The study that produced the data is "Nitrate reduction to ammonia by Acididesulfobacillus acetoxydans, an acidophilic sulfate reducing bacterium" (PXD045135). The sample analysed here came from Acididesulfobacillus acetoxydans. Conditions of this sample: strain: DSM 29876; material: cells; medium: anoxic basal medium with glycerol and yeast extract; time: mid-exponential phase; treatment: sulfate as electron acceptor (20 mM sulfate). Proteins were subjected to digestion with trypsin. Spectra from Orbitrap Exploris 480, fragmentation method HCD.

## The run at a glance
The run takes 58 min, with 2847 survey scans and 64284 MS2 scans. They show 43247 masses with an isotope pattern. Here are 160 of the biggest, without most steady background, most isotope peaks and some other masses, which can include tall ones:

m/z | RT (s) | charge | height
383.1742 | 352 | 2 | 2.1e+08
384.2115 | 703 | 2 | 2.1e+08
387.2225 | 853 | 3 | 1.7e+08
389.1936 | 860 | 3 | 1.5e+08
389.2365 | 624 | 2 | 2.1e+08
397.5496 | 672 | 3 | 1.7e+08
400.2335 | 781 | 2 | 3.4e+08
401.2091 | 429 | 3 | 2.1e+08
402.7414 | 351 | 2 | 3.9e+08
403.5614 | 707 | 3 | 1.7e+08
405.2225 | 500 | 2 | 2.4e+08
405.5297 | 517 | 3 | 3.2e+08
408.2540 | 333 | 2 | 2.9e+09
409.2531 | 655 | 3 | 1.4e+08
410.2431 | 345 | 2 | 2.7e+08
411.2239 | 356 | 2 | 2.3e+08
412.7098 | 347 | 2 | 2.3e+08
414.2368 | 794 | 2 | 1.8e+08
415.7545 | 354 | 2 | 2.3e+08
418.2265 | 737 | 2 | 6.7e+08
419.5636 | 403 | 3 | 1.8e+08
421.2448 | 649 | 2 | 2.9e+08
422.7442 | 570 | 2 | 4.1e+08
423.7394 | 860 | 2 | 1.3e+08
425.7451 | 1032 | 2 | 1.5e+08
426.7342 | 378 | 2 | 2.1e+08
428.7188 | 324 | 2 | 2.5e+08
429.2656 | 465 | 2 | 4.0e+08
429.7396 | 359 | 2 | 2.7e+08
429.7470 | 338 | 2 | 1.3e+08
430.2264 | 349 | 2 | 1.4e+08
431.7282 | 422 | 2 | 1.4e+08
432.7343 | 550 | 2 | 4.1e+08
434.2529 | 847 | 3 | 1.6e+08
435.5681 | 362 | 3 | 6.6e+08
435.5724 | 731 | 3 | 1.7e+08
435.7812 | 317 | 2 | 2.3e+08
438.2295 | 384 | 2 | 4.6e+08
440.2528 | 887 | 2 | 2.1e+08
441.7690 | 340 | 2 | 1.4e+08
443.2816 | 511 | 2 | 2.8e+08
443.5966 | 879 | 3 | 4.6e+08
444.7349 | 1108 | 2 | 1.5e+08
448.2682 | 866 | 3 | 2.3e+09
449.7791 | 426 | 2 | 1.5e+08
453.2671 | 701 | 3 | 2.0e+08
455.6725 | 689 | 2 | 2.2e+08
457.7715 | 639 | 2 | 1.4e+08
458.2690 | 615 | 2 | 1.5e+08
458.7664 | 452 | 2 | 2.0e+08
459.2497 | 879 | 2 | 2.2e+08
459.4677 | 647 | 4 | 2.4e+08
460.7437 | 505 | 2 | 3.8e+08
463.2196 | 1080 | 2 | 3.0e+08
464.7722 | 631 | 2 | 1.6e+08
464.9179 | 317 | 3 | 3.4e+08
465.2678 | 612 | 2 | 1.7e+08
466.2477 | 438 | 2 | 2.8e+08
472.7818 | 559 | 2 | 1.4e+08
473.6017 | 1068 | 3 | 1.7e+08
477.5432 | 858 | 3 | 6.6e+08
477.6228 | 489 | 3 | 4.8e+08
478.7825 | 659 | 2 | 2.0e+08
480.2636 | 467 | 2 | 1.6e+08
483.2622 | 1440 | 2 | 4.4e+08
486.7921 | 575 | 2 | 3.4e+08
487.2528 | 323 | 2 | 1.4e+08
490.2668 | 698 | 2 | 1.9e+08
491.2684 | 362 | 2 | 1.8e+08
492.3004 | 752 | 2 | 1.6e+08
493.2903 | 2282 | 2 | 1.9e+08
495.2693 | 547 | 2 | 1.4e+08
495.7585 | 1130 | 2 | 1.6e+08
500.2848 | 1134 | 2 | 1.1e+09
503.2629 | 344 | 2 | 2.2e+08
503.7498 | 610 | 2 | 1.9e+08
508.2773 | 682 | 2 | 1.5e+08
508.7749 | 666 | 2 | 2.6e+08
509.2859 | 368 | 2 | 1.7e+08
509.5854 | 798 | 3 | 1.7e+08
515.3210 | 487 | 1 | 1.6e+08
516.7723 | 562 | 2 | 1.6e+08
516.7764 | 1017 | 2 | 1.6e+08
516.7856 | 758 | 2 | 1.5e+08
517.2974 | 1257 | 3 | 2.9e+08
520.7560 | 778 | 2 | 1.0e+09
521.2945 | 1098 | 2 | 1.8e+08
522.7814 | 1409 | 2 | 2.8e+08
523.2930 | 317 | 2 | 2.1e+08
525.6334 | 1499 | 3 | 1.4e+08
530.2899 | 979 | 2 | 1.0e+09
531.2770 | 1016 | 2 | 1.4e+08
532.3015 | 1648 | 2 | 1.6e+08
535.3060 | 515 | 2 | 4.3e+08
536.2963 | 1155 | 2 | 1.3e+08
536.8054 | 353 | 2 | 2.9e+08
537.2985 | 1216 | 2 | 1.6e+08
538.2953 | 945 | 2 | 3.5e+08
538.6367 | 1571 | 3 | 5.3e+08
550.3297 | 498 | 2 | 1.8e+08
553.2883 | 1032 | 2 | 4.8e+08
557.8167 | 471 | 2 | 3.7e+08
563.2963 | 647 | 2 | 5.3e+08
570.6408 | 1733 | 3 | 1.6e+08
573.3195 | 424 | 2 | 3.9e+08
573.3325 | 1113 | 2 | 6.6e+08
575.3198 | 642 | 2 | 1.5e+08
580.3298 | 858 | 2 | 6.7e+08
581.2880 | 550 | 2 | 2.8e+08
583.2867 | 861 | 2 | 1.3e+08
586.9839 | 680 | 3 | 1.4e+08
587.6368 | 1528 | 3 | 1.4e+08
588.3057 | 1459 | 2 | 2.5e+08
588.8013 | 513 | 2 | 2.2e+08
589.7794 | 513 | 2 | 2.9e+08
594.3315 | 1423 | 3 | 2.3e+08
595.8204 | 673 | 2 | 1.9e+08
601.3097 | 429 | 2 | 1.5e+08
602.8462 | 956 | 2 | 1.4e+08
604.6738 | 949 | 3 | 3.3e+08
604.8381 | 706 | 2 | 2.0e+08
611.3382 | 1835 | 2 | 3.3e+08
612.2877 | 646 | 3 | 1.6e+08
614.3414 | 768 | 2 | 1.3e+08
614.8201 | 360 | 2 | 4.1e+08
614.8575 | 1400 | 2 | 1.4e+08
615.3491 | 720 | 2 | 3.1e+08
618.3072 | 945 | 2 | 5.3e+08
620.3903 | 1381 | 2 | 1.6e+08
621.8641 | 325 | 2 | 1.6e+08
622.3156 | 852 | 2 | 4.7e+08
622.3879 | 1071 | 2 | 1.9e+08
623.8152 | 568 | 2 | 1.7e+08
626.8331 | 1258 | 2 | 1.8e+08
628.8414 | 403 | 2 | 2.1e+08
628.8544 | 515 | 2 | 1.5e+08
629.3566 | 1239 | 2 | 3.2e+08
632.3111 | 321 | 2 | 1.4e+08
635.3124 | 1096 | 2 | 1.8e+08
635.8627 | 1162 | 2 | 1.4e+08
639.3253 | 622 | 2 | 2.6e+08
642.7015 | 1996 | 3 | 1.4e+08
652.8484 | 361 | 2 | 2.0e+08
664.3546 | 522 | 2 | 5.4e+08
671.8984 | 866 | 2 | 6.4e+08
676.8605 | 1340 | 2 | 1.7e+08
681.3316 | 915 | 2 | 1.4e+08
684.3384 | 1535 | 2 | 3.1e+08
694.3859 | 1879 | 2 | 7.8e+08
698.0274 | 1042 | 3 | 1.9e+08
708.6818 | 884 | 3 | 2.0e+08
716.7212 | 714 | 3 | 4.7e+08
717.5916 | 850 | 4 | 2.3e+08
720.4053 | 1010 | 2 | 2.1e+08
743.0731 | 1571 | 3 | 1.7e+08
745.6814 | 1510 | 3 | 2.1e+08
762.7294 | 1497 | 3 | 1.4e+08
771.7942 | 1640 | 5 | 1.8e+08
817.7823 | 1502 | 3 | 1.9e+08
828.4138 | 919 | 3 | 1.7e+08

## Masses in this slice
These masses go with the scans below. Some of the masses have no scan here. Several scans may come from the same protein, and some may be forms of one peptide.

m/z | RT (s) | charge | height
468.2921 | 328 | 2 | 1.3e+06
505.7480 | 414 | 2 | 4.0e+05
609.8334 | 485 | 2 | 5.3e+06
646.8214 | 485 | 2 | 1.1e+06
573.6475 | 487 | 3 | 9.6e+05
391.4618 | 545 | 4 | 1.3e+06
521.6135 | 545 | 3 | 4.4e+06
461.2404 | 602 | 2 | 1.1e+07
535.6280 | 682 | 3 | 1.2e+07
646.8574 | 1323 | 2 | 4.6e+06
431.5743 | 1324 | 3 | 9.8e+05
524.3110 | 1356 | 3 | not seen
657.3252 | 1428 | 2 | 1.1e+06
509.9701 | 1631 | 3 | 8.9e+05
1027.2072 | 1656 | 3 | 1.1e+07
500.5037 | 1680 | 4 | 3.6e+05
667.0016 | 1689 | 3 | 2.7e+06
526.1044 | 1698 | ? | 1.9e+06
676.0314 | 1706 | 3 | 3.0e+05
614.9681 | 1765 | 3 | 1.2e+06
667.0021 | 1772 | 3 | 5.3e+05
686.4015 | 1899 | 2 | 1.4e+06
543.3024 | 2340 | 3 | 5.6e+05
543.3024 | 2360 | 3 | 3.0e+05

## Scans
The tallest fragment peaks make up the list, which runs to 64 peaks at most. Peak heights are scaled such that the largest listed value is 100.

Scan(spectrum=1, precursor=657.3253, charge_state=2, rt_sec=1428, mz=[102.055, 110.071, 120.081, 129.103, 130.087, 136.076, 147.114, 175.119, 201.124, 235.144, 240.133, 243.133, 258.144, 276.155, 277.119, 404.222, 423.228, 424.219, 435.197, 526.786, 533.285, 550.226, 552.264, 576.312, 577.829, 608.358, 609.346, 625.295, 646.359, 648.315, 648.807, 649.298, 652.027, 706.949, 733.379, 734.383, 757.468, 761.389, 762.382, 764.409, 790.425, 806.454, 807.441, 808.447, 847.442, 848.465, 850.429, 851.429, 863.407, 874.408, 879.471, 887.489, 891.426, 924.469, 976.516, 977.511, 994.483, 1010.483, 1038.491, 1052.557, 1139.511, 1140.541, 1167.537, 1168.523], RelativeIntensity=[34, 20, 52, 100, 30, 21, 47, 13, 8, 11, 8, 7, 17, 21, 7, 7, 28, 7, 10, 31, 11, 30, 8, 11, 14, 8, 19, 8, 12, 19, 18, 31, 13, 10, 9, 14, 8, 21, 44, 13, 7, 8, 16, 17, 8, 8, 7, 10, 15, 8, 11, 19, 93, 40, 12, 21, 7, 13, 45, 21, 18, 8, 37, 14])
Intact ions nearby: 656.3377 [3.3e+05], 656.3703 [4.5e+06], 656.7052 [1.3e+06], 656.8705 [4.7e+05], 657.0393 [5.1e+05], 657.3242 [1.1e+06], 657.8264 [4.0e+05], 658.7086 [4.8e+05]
Proposed peptide: RYDDVLEFEK
Assignment confidence: secure
Other possibilities: none
From: 4Fe-4S ferredoxin-type, iron-sulphur binding domain protein (DEACI_4125, A0A8S0WIF5)
Marked peaks:
147.114 y1
276.155 y2
423.228 y3
552.264 y4
764.409 y6
994.483 y8
435.197 b3
550.226 b4
649.298 b5
762.382 b6
891.426 b7
1038.491 b8
1167.537 b9
129.103 y1-H2O
130.087 y1-NH3
258.144 y2-H2O
1139.511 y9-H2O
874.408 b7-NH3
734.383 a6
648.315 parent-H2O++
648.807 parent-NH3++
243.133 internal LE
277.119 internal EF
102.055 imm. E
120.081 imm. F
136.076 imm. Y

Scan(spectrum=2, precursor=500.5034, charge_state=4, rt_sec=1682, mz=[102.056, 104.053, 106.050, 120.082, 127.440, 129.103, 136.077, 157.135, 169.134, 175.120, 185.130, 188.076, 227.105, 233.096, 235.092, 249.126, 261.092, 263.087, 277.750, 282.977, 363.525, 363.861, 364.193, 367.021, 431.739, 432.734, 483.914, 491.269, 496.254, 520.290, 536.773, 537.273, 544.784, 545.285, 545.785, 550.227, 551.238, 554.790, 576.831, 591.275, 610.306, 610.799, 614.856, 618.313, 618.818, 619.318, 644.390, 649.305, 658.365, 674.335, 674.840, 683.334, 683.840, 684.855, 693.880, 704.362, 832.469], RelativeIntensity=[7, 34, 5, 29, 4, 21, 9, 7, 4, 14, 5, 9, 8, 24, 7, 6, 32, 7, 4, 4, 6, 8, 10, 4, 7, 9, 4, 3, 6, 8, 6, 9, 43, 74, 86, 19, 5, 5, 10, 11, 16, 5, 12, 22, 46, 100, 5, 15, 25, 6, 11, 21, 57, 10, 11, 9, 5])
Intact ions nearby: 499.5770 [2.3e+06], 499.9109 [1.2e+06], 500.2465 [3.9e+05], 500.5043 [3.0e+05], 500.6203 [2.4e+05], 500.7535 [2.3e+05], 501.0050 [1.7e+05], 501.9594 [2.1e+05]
Compared with scan 1, this peptide measures about 685.35 Da heavier. The peaks in common include scan 1's b4 and b5. Moved by the same mass: scan 1's y1 to 832.469 (y7 here).
Proposed peptide: RYDDVLEFEKLSAEER
Assignment confidence: probable
Other possibilities: none
From: 4Fe-4S ferredoxin-type, iron-sulphur binding domain protein (DEACI_4125, A0A8S0WIF5)
Marked peaks:
175.120 y1
591.275 y5
704.362 y6
832.469 y7
554.790 y9++
619.318 y10++
550.227 b4
649.305 b5
545.785 y9-H2O++
610.306 y10-H2O++
610.799 y10-NH3++
496.254 parent-NH3++++
102.056 imm. E
120.082 imm. F
136.077 imm. Y

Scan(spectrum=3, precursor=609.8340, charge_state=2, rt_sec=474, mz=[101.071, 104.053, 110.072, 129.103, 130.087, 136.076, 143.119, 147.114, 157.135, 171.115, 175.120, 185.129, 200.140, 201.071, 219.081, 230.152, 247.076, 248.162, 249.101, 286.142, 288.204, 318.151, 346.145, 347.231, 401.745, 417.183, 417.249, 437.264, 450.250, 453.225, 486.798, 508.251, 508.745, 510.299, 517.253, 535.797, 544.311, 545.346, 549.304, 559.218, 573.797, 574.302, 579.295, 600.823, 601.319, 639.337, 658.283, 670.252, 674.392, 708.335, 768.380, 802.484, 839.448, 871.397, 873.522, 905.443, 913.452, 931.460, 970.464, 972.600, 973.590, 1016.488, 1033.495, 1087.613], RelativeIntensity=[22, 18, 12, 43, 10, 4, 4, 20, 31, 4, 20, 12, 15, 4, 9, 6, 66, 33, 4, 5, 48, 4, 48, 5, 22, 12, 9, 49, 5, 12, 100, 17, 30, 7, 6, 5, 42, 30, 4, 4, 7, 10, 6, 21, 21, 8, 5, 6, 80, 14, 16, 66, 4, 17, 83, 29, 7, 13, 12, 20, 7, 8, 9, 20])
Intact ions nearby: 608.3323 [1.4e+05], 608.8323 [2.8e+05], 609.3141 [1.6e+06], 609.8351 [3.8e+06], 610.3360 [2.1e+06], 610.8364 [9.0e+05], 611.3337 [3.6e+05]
Proposed peptide: MDVAKEKELR
Assignment confidence: secure
Other possibilities: none
From: NADH-quinone oxidoreductase subunit B (nuoB, A0A8S0VY75)
Marked peaks:
175.120 y1
288.204 y2
417.249 y3
545.346 y4
674.392 y5
802.484 y6
401.745 y6++
873.522 y7
437.264 y7++
486.798 y8++
1087.613 y9
544.311 y9++
247.076 b2
346.145 b3
417.183 b4
931.460 b8
535.797 y9-NH3++
913.452 b8-H2O
219.081 a2
318.151 a3
600.823 parent-H2O++
601.319 parent-NH3++
143.119 internal VA-CO
171.115 internal VA
200.140 internal AK
286.142 internal DVA
104.053 imm. M
Probably co-isolated: ALQHEEYVTK/2 at m/z 609.31, with y1 147.114, b2 185.129, y2 248.162, y3 347.231, b4 450.250, y4 510.299, b5 579.295, y5 639.337, b6 708.335, y6 768.380, b7 871.397, y7 905.443, b8 970.464, y8 1033.495

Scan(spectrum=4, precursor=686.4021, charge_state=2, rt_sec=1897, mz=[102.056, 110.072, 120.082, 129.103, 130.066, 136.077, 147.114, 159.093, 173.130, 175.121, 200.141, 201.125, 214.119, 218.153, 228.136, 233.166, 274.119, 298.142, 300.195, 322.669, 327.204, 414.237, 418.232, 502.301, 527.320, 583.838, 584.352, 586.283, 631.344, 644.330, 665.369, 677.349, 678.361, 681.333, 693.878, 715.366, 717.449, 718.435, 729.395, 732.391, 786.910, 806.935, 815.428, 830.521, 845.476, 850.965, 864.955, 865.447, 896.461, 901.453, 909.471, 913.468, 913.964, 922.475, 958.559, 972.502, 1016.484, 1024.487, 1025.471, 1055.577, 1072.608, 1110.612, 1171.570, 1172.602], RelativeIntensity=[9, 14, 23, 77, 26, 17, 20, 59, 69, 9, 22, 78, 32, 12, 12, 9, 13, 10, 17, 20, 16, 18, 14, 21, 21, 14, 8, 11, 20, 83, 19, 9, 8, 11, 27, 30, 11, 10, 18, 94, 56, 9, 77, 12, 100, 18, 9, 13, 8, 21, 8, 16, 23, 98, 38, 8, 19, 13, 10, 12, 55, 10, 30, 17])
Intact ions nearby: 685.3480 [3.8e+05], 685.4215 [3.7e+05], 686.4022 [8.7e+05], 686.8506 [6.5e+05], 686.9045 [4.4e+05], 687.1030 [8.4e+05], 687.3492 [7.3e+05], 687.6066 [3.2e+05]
Proposed peptide: SLVNLITENQIK
Assignment confidence: secure
Other possibilities: none
From: 4Fe-4S ferredoxin-type, iron-sulphur binding domain protein (DEACI_4125, A0A8S0WIF5)
Marked peaks:
147.114 y1
502.301 y4
631.344 y5
732.391 y6
845.476 y7
958.559 y8
1072.608 y9
201.125 b2
300.195 b3
414.237 b4
527.320 b5
129.103 y1-H2O
715.366 y6-NH3
1055.577 y9-NH3
173.130 a2
327.204 internal LVN
102.056 imm. E

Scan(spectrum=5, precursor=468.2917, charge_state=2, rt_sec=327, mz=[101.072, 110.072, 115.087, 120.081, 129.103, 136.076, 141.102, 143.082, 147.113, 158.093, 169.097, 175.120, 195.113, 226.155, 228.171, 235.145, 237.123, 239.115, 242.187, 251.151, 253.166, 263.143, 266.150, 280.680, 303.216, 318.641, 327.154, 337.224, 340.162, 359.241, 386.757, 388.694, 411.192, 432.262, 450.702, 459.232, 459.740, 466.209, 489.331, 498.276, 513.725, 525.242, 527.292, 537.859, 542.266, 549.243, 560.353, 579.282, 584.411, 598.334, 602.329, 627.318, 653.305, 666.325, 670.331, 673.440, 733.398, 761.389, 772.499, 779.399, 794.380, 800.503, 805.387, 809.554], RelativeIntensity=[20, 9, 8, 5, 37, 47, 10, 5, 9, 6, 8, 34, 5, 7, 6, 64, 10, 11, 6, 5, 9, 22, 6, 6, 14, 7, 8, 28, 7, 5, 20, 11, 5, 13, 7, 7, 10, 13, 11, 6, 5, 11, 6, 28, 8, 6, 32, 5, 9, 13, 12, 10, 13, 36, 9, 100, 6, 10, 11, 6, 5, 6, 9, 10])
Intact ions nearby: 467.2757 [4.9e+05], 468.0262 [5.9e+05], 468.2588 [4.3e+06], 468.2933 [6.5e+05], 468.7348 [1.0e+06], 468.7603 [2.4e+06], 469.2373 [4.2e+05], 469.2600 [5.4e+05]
Proposed peptide: YVLKEKR
Assignment confidence: secure
Other possibilities: none
From: 4Fe-4S ferredoxin-type, iron-sulphur binding domain protein (DEACI_4125, A0A8S0WIF5)
Marked peaks:
175.120 y1
303.216 y2
432.262 y3
560.353 y4
280.680 y4++
673.440 y5
337.224 y5++
772.499 y6
386.757 y6++
263.143 b2
158.093 y1-NH3
235.145 a2
242.187 internal LK
136.076 imm. Y

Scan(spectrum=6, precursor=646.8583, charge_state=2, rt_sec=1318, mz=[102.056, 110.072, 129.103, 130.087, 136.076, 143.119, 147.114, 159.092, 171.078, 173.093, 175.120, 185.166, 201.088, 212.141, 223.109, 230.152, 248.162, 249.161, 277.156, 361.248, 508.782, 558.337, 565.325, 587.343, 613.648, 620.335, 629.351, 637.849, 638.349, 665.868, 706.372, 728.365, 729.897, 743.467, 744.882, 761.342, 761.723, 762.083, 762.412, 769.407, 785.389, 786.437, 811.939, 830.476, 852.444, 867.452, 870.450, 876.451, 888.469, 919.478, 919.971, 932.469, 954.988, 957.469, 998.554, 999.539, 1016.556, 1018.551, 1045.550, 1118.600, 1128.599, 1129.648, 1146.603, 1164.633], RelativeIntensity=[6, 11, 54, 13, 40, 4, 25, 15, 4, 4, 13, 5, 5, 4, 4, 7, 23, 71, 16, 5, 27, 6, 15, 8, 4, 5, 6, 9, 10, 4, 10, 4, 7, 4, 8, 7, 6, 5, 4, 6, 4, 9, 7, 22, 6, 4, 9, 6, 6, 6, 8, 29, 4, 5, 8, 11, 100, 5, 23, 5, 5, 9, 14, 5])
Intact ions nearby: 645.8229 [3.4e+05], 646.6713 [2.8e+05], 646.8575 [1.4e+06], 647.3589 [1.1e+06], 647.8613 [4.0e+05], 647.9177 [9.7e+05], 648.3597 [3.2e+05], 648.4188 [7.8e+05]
Proposed peptide: YIWSRPEITK
Assignment confidence: secure
Other possibilities: none
From: Spore cortex-lytic enzyme (DEACI_0390, A0A8S0VVL5)
Marked peaks:
147.114 y1
248.162 y2
361.248 y3
587.343 y5
830.476 y7
1016.556 y8
508.782 y8++
1129.648 y9
565.325 y9++
277.156 b2
706.372 b5
932.469 b7
1045.550 b8
1146.603 b9
129.103 y1-H2O
130.087 y1-NH3
230.152 y2-H2O
998.554 y8-H2O
999.539 y8-NH3
1128.599 b9-H2O
249.161 a2
1118.600 a9
637.849 parent-H2O++
638.349 parent-NH3++
102.056 imm. E
136.076 imm. Y
159.092 imm. W

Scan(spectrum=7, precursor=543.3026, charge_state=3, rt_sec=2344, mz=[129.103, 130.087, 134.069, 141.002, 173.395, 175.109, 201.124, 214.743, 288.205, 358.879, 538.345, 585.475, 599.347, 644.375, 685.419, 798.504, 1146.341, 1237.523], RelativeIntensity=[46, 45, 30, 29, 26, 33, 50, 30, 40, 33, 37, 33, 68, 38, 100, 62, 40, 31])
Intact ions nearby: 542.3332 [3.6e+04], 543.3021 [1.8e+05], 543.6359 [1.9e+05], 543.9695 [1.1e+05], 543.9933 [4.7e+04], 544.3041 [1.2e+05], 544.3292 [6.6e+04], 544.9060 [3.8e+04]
Proposed peptide: TTDIGDNLIFHLIR
Assignment confidence: probable
Other possibilities: none
From: 4Fe-4S ferredoxin-type, iron-sulphur binding domain protein (DEACI_4125, A0A8S0WIF5)
Marked peaks:
288.205 y2
538.345 y4
685.419 y5
798.504 y6
599.347 y10++
175.109 a2

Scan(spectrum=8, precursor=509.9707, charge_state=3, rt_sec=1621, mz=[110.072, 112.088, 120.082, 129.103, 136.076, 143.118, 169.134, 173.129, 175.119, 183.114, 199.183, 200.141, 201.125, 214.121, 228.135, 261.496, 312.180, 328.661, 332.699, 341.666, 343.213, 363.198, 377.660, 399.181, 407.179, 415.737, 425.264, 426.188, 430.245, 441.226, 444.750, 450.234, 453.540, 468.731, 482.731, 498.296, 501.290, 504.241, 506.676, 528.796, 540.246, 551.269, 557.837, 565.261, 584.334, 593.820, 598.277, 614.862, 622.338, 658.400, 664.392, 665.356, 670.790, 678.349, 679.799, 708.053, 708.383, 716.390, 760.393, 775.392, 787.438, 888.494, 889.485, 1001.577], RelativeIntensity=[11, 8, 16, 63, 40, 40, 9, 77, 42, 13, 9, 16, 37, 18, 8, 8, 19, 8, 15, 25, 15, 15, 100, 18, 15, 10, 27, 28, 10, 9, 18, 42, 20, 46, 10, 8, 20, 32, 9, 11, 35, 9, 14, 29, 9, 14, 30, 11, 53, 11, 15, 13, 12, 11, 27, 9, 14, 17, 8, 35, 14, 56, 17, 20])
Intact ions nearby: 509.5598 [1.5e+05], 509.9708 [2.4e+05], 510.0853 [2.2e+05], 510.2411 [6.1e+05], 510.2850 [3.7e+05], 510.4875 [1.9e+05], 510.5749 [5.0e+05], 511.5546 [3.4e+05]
Against scan 4, the neutral mass is about 156.10 Da heavier. The peaks in common include scan 4's b2. Shifted by that mass: that scan's y4 to 658.400 (y5 here), y5 to 787.438 (y6 here), y6 to 888.494 (y7 here), y7 to 1001.577 (y8 here).
Proposed peptide: SLVNLITENQIKR
Assignment confidence: secure
Other possibilities: none
From: 4Fe-4S ferredoxin-type, iron-sulphur binding domain protein (DEACI_4125, A0A8S0WIF5)
Marked peaks:
175.119 y1
658.400 y5
787.438 y6
888.494 y7
444.750 y7++
1001.577 y8
501.290 y8++
557.837 y9++
614.862 y10++
664.392 y11++
201.125 b2
200.141 y3-NH3++
183.114 b2-H2O
173.129 a2
112.088 imm. R-NH3

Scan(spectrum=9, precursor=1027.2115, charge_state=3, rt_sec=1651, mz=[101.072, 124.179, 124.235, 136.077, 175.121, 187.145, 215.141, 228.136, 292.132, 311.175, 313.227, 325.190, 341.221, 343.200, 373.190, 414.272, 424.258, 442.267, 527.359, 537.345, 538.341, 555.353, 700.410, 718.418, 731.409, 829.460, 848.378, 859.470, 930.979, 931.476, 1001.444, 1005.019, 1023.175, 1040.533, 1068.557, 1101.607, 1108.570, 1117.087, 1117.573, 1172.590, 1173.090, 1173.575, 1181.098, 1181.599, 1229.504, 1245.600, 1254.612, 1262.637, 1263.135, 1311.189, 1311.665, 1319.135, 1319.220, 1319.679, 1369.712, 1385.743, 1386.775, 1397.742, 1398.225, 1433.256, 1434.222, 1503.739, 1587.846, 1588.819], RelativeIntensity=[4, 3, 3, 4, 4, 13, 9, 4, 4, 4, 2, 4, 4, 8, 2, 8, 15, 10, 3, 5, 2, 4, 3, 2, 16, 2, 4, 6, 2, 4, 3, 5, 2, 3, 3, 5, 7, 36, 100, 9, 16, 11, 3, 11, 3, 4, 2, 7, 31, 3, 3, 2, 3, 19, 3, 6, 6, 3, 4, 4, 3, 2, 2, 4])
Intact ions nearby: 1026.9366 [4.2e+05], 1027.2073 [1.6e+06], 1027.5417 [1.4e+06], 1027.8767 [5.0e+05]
Proposed peptide: TIAGVIYQPGAFSSVSDGQ[Deamidated]VNKQPTASSIR
Assignment confidence: uncertain
Other possibilities: TIAGVIYQPGAFSSVSDGQVNKQPTASSIR at M+1, outside chance; TIAGVIYQPGAFSSVSDGQVN[Deamidated]KQPTASSIR, outside chance
From: Spore cortex-lytic enzyme (DEACI_0390, A0A8S0VVL5), if the peptide is right
Marked peaks (top candidate):
175.121 y1
731.409 y7
859.470 y8
1101.607 y10
1588.819 y15
931.476 y18++
1005.019 y19++
1040.533 y20++
1117.573 y22++
1181.599 y23++
1263.135 y24++
1319.679 y25++
1397.742 y27++
1433.256 y28++
215.141 b2
343.200 b4
442.267 b5
555.353 b6
718.418 b7
1369.712 y13-NH3
1108.570 y22-H2O++
1172.590 y23-H2O++
1173.090 y23-NH3++
1254.612 y24-NH3++
325.190 b4-H2O
424.258 b5-H2O
537.345 b6-H2O
700.410 b7-H2O
829.460 b8-NH3
187.145 a2
414.272 a5
527.359 a6
228.136 internal AGV
292.132 internal YQ
341.221 internal IAGV
373.190 internal PGAF
101.072 imm. Q
136.077 imm. Y

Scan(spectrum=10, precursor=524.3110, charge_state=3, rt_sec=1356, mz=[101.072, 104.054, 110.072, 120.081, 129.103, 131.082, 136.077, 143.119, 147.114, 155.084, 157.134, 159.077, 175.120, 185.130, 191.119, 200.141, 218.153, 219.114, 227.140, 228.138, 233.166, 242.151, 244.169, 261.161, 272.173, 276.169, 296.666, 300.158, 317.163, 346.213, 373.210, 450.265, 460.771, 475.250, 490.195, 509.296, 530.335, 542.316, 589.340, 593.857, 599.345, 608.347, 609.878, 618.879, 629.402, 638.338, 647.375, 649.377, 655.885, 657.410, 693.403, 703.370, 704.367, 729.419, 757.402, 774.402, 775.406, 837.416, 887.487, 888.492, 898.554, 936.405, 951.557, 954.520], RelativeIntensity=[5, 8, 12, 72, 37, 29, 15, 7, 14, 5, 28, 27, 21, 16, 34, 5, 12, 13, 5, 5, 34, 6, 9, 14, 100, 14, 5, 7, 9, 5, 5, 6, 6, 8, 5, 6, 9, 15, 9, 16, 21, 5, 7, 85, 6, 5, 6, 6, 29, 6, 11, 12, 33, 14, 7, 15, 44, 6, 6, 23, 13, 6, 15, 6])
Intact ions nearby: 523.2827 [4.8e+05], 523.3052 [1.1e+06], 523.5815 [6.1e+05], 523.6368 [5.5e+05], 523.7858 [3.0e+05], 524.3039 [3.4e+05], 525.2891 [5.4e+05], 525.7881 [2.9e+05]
Proposed peptide: LFINGQSQAVRLPK
Assignment confidence: secure
Other possibilities: none
From: Antidote-toxin recognition MazE (DEACI_0167, A0A8S0WVF2)
Marked peaks:
147.114 y1
244.169 y2
898.554 y8
542.316 y10++
599.345 y11++
655.885 y12++
729.419 y13++
261.161 b2
129.103 y1-H2O
227.140 y2-NH3
647.375 y12-NH3++
233.166 a2
101.072 imm. Q
120.081 imm. F
Probably co-isolated: SALADLEGAAK/2 at m/z 523.28, with b2 159.077, y2 218.153, y4 346.213, y7 703.370, y8 774.402, y9 887.487

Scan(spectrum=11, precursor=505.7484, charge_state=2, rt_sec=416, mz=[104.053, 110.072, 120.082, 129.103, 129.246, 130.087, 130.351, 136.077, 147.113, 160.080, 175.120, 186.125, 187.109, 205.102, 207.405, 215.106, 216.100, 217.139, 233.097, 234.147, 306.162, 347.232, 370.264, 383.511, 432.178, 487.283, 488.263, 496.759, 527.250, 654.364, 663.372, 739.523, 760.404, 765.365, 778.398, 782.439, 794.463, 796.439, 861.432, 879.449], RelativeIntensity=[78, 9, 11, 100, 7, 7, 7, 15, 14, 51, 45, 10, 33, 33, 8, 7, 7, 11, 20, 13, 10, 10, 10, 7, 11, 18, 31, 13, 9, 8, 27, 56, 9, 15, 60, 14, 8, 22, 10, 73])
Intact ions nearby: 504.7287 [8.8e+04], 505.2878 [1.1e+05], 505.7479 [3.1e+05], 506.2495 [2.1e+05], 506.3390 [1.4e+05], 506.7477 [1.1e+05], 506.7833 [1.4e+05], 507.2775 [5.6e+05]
Proposed peptide: MTDTNTLSK
Assignment confidence: secure
Other possibilities: none
From: 4Fe-4S ferredoxin-type, iron-sulphur binding domain protein (DEACI_4125, A0A8S0WIF5)
Marked peaks:
147.113 y1
234.147 y2
347.232 y3
663.372 y6
778.398 y7
879.449 y8
233.097 b2
129.103 y1-H2O
130.087 y1-NH3
861.432 y8-H2O
205.102 a2
432.178 internal TDTN
104.053 imm. M

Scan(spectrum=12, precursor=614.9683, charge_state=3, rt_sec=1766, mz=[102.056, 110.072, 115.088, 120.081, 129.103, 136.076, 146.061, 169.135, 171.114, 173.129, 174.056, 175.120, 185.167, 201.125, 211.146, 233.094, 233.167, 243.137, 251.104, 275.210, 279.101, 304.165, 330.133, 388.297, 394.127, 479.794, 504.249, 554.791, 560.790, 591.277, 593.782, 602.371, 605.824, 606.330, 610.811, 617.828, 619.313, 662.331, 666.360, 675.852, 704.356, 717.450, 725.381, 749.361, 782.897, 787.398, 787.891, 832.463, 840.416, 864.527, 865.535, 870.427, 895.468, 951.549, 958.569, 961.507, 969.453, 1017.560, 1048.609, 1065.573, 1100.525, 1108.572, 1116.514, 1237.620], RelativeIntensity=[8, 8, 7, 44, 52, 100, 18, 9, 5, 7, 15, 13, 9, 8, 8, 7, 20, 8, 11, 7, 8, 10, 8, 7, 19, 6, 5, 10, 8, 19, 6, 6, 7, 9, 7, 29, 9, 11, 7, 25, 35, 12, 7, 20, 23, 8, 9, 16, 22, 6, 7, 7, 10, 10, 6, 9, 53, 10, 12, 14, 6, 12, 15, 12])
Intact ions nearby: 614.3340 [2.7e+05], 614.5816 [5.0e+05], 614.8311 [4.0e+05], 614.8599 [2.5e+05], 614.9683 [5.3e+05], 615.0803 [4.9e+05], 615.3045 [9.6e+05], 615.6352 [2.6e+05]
Compared with scan 2, the neutral mass is about 156.10 Da lighter. Recurring here: that scan's y1, y5, y6, y7, y9++ and y10++. Moved by the same mass: scan 2's b4 to 394.127 (b3 here).
Proposed peptide: YDDVLEFEKLSAEER
Assignment confidence: secure
Other possibilities: none
From: 4Fe-4S ferredoxin-type, iron-sulphur binding domain protein (DEACI_4125, A0A8S0WIF5)
Marked peaks:
175.120 y1
304.165 y2
504.249 y4
591.277 y5
704.356 y6
832.463 y7
961.507 y8
1108.572 y9
554.791 y9++
1237.620 y10
619.313 y10++
675.852 y11++
725.381 y12++
782.897 y13++
840.416 y14++
279.101 b2
394.127 b3
251.104 a2
173.129 internal LS-CO
201.125 internal LS
243.137 internal LE
330.133 internal DDV
102.056 imm. E
120.081 imm. F
136.076 imm. Y

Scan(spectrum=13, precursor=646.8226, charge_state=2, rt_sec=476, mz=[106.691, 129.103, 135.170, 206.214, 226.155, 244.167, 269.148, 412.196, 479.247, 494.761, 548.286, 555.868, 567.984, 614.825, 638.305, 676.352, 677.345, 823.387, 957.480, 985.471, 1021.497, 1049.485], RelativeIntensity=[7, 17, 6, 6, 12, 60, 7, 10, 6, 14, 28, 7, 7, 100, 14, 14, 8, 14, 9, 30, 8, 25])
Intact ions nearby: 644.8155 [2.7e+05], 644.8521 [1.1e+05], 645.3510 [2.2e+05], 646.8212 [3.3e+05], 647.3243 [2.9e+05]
Proposed peptide: RIYDQM[Oxidation]PEPK
Assignment confidence: probable
Other possibilities: none
From: NADH-quinone oxidoreductase subunit B (nuoB, A0A8S0VY75)
Marked peaks:
244.167 y2
548.286 b4
676.352 b5
823.387 b6
412.196 b6++
1049.485 b8
129.103 y1-H2O
614.825 parent-CH4SO++
638.305 parent-NH3++

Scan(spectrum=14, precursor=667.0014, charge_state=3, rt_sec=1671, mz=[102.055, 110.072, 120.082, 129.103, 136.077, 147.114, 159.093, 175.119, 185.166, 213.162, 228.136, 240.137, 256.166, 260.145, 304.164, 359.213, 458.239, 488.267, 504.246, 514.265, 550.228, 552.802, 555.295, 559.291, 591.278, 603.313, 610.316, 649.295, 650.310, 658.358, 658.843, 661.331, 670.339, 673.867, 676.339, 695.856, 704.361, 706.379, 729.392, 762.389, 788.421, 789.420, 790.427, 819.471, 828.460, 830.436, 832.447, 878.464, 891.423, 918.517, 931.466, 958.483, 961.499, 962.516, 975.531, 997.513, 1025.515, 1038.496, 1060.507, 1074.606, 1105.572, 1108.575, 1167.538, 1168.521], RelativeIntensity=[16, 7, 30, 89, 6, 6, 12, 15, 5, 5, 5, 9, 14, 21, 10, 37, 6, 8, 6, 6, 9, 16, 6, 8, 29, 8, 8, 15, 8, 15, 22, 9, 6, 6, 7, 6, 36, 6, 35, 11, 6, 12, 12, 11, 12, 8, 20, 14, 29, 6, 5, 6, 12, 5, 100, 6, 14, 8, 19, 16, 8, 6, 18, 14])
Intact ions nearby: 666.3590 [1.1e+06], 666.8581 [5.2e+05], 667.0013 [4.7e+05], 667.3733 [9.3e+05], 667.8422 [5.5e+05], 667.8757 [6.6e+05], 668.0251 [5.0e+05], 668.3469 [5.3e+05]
Same neutral mass as scan 2, in a different charge state and at about the same time. Shared peaks include scan 2's b4, b5, y1, y5 and y6.
Proposed peptide: RYDDVLEFEKLSAEER
Assignment confidence: secure
Other possibilities: none
From: 4Fe-4S ferredoxin-type, iron-sulphur binding domain protein (DEACI_4125, A0A8S0WIF5)
Marked peaks:
175.119 y1
304.164 y2
504.246 y4
591.278 y5
704.361 y6
832.447 y7
961.499 y8
1108.575 y9
550.228 b4
649.295 b5
762.389 b6
891.423 b7
1038.496 b8
1167.538 b9
610.316 y10-H2O++
695.856 b11-H2O++
661.331 parent-NH3+++
102.055 imm. E
120.082 imm. F
136.077 imm. Y

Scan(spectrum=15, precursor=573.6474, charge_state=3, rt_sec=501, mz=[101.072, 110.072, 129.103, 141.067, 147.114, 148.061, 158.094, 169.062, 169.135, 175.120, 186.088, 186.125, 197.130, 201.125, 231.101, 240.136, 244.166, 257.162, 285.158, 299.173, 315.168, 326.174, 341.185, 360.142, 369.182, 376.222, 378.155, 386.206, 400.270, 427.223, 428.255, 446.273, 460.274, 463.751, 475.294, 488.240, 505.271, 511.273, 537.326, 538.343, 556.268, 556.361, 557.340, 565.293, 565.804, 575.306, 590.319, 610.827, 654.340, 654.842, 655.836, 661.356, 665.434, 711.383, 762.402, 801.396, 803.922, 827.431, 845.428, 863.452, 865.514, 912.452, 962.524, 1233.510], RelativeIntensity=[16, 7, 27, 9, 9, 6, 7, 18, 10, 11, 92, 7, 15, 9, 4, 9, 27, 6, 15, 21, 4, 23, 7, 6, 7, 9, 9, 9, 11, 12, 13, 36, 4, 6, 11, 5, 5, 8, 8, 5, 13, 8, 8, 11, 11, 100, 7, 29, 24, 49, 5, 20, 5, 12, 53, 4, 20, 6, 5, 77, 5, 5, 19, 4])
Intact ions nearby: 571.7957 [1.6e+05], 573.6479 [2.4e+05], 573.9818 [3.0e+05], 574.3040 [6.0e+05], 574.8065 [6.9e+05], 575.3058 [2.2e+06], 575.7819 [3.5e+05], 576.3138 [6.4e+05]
Proposed peptide: LGQISPEEAEKHPKR
Assignment confidence: probable
Other possibilities: none
From: Phosphoprotein phosphatase (DEACI_0836, A0A8S0Y458)
Marked peaks:
175.120 y1
400.270 y3
537.326 y4
665.434 y5
865.514 y7
610.827 y10++
654.340 y11++
299.173 b3
158.094 y1-NH3
101.072 imm. Q
110.072 imm. H

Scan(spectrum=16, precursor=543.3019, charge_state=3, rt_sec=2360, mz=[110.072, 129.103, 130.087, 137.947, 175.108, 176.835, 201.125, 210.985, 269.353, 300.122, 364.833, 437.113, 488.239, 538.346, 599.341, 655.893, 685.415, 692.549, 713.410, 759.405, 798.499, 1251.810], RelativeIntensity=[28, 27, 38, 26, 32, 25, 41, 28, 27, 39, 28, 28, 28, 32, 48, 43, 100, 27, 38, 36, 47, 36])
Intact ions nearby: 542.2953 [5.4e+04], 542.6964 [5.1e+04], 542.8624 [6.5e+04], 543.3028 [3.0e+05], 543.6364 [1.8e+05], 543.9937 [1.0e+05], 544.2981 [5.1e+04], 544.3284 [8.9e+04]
Same precursor as scan 7 and at about the same time. The peaks in common include scan 7's y4, y5, y6 and y10++.
Proposed peptide: TTDIGDNLIFHLIR
Assignment confidence: secure
Other possibilities: none
From: 4Fe-4S ferredoxin-type, iron-sulphur binding domain protein (DEACI_4125, A0A8S0WIF5)
Marked peaks:
538.346 y4
685.415 y5
798.499 y6
599.341 y10++
488.239 b5
300.122 b3-H2O
175.108 a2
110.072 imm. H

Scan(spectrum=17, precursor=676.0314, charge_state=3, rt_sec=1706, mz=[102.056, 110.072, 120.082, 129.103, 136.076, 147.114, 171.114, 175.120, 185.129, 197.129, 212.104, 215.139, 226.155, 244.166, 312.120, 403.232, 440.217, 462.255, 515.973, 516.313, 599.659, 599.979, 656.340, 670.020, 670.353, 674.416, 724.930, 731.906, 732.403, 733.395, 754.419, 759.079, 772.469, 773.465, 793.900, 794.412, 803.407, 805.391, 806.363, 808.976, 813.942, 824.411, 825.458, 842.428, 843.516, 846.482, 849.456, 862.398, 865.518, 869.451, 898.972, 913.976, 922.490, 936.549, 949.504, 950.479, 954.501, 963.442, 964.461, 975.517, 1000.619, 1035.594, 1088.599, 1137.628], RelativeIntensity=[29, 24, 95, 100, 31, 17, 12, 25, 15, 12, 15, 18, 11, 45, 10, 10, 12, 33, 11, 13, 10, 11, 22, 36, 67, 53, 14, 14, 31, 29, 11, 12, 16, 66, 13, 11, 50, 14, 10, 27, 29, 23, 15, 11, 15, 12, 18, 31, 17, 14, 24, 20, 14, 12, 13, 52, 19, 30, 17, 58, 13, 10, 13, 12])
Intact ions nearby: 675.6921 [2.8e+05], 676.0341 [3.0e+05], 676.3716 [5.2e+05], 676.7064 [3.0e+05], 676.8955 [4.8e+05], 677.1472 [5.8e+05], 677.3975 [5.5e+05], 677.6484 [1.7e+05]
Proposed peptide: KTPNIDEVFIHYEPVPK
Assignment confidence: secure
Other possibilities: none
From: Cation-efflux protein (DEACI_0556, A0A8S0Y311)
Marked peaks:
147.114 y1
244.166 y2
732.403 y6
869.451 y7
898.972 y15++
949.504 y16++
793.900 b13++
842.428 b14++
129.103 y1-H2O
226.155 y2-H2O
670.020 parent-H2O+++
670.353 parent-NH3+++
440.217 internal PNID
102.056 imm. E
110.072 imm. H
120.082 imm. F
136.076 imm. Y
Probably co-isolated: LRGDDVFFLTGTDENAQK/3 at m/z 676.00, with b6 656.340, b7 803.407, y8 862.398, b8 950.479, y9 963.442

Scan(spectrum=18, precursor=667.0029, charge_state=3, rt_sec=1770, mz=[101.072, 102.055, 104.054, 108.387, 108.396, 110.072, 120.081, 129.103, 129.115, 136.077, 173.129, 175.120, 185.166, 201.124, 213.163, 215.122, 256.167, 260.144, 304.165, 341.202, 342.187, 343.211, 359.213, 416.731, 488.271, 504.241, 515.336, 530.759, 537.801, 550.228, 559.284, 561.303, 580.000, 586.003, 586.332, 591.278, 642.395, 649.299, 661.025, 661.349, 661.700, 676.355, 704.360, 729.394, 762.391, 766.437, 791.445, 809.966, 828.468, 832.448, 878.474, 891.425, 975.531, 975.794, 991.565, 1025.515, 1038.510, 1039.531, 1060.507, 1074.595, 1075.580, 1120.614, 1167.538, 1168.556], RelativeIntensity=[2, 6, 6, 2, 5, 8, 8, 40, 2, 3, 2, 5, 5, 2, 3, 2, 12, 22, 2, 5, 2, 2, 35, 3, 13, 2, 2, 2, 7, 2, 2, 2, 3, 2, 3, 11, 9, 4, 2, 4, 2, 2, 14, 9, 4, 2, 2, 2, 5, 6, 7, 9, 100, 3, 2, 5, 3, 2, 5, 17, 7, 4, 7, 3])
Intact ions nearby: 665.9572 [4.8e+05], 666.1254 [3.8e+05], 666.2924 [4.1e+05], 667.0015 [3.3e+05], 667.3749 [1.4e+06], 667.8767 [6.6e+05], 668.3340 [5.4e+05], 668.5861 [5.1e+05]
Same neutral mass as scan 2, in a different charge state. Recurring here: scan 2's b4, b5, y1, y5 and y6.
Proposed peptide: RYDDVLEFEKLSAEER
Assignment confidence: secure
Other possibilities: none
From: 4Fe-4S ferredoxin-type, iron-sulphur binding domain protein (DEACI_4125, A0A8S0WIF5)
Marked peaks:
175.120 y1
304.165 y2
504.241 y4
591.278 y5
704.360 y6
832.448 y7
416.731 y7++
550.228 b4
649.299 b5
762.391 b6
891.425 b7
1167.538 b9
129.115 a1
102.055 imm. E
120.081 imm. F
136.077 imm. Y
Probably co-isolated: MKVPSFELQVR/2 at m/z 667.37, with b2 260.144, b3 359.213, y4 515.336, y6 791.445, y7 878.474, y8 975.531, y9 1074.595

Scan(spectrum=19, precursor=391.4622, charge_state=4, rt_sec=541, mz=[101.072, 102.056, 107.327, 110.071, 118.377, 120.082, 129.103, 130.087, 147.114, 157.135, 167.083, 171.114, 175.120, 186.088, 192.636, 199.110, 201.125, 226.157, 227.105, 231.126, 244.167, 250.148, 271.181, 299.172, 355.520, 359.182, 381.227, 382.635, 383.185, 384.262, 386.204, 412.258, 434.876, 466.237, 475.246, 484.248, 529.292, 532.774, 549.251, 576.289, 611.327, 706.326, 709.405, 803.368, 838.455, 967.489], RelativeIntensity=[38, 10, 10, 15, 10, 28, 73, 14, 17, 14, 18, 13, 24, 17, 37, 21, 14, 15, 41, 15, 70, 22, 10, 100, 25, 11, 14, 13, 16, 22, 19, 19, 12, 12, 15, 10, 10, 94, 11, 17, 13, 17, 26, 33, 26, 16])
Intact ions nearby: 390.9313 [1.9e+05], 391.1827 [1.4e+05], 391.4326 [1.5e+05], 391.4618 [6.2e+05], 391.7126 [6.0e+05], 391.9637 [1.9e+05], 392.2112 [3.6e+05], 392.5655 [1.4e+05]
Against scan 15, the neutral mass is about 156.10 Da lighter. Recurring here: scan 15's b3. Moved by the same mass, divided by the ion's charge: scan 15's y3 to 244.167 (y2 here), y4 to 381.227 (y3 here), y7 to 709.405 (y6 here), y10++ to 532.774 (y9++ here), y11++ to 576.289 (y10++ here).
Proposed peptide: LGQISPEEAEKHPK
Assignment confidence: secure
Other possibilities: none
From: Phosphoprotein phosphatase (DEACI_0836, A0A8S0Y458)
Marked peaks:
147.114 y1
244.167 y2
381.227 y3
709.405 y6
838.455 y7
967.489 y8
484.248 y8++
532.774 y9++
355.520 y9+++
576.289 y10++
171.114 b2
299.172 b3
412.258 b4
129.103 y1-H2O
130.087 y1-NH3
226.157 y2-H2O
475.246 y8-H2O++
271.181 a3
384.262 a4
186.088 internal GQ
199.110 internal PE-CO
201.125 internal IS
227.105 internal PE
386.204 internal GQIS
101.072 imm. Q
102.056 imm. E
110.071 imm. H

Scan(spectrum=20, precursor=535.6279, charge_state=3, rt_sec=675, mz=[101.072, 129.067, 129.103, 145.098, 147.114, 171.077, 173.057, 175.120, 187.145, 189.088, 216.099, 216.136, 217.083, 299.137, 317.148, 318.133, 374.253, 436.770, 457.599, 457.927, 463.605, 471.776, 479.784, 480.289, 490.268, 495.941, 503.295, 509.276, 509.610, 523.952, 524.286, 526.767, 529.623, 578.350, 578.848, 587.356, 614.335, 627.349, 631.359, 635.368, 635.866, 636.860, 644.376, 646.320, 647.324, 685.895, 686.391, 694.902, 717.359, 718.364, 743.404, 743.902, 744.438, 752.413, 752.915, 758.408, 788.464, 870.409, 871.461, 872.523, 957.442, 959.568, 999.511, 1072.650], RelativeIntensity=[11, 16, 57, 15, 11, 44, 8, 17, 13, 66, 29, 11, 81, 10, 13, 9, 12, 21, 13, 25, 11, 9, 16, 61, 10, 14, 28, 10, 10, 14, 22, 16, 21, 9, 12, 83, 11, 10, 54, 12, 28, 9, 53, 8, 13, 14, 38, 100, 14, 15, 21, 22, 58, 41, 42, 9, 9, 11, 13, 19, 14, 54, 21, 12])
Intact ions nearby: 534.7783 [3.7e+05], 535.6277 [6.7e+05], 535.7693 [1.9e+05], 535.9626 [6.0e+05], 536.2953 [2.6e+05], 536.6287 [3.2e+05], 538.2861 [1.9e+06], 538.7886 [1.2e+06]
Proposed peptide: TDTNTLSKIQEKAR
Assignment confidence: secure
Other possibilities: none
From: 4Fe-4S ferredoxin-type, iron-sulphur binding domain protein (DEACI_4125, A0A8S0WIF5)
Marked peaks:
175.120 y1
374.253 y3
503.295 y4
631.359 y5
744.438 y6
872.523 y7
436.770 y7++
959.568 y8
480.289 y8++
1072.650 y9
587.356 y10++
644.376 y11++
694.902 y12++
463.605 y12+++
752.413 y13++
217.083 b2
318.133 b3
614.335 y5-NH3
471.776 y8-NH3++
578.350 y10-H2O++
578.848 y10-NH3++
635.368 y11-H2O++
635.866 y11-NH3++
685.895 y12-H2O++
686.391 y12-NH3++
743.404 y13-H2O++
743.902 y13-NH3++
189.088 a2
529.623 parent-H2O+++
216.099 internal TN
216.136 internal SK
299.137 internal TNT-H2O
317.148 internal TNT
101.072 imm. Q
752.915 y13++ 13C

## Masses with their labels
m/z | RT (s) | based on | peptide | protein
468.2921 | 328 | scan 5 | YVLKEKR | 4Fe-4S ferredoxin-type, iron-sulphur binding domain protein (A0A8S0WIF5)
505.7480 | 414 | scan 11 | MTDTNTLSK | 4Fe-4S ferredoxin-type, iron-sulphur binding domain protein (A0A8S0WIF5)
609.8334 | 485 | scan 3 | MDVAKEKELR | nuoB
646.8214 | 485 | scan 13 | RIYDQM[Oxidation]PEPK | nuoB
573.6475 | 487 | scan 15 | LGQISPEEAEKHPKR | Phosphoprotein phosphatase (A0A8S0Y458)
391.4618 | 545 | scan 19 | LGQISPEEAEKHPK | Phosphoprotein phosphatase (A0A8S0Y458)
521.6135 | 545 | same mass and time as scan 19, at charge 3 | LGQISPEEAEKHPK | Phosphoprotein phosphatase (A0A8S0Y458)
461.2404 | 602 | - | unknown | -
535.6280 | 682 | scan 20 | TDTNTLSKIQEKAR | 4Fe-4S ferredoxin-type, iron-sulphur binding domain protein (A0A8S0WIF5)
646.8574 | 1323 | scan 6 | YIWSRPEITK | Spore cortex-lytic enzyme (A0A8S0VVL5)
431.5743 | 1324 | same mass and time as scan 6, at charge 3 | YIWSRPEITK | Spore cortex-lytic enzyme (A0A8S0VVL5)
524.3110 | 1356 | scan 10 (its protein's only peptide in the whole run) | LFINGQSQAVRLPK | Antidote-toxin recognition MazE (A0A8S0WVF2) (rests on one peptide)
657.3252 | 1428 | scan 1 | RYDDVLEFEK | 4Fe-4S ferredoxin-type, iron-sulphur binding domain protein (A0A8S0WIF5)
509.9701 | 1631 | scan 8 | SLVNLITENQIKR | 4Fe-4S ferredoxin-type, iron-sulphur binding domain protein (A0A8S0WIF5)
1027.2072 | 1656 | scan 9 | TIAGVIYQPGAFSSVSDGQ[Deamidated]VNKQPTASSIR (uncertain) | Spore cortex-lytic enzyme (A0A8S0VVL5), if the peptide is right
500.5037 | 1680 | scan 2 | RYDDVLEFEKLSAEER | 4Fe-4S ferredoxin-type, iron-sulphur binding domain protein (A0A8S0WIF5)
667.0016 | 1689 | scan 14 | RYDDVLEFEKLSAEER | 4Fe-4S ferredoxin-type, iron-sulphur binding domain protein (A0A8S0WIF5)
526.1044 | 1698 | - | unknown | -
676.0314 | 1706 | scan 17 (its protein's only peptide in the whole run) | KTPNIDEVFIHYEPVPK | Cation-efflux protein (A0A8S0Y311) (rests on one peptide)
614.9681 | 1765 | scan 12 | YDDVLEFEKLSAEER | 4Fe-4S ferredoxin-type, iron-sulphur binding domain protein (A0A8S0WIF5)
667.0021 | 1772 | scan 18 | RYDDVLEFEKLSAEER | 4Fe-4S ferredoxin-type, iron-sulphur binding domain protein (A0A8S0WIF5)
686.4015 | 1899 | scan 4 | SLVNLITENQIK | 4Fe-4S ferredoxin-type, iron-sulphur binding domain protein (A0A8S0WIF5)
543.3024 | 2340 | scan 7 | TTDIGDNLIFHLIR | 4Fe-4S ferredoxin-type, iron-sulphur binding domain protein (A0A8S0WIF5)
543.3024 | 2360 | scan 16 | TTDIGDNLIFHLIR | 4Fe-4S ferredoxin-type, iron-sulphur binding domain protein (A0A8S0WIF5)

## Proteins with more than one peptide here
- Scans 1, 2, 4, 5, 7, 8, 11, 12, 14, 16, 18 and 20: 9 peptides of 4Fe-4S ferredoxin-type, iron-sulphur binding domain protein (DEACI_4125, A0A8S0WIF5). These scans cover residues 1-15, 65-71, 84-96, 143-158 and 200-213 of its 285 residues.
- Scans 3 and 13: 2 peptides of NADH-quinone oxidoreductase subunit B (nuoB, A0A8S0VY75). These scans cover residues 1-10 and 95-104 of its 173 residues.
- Scans 15 and 19: 2 peptides of Phosphoprotein phosphatase (DEACI_0836, A0A8S0Y458). These scans cover residues 143-157 of its 239 residues.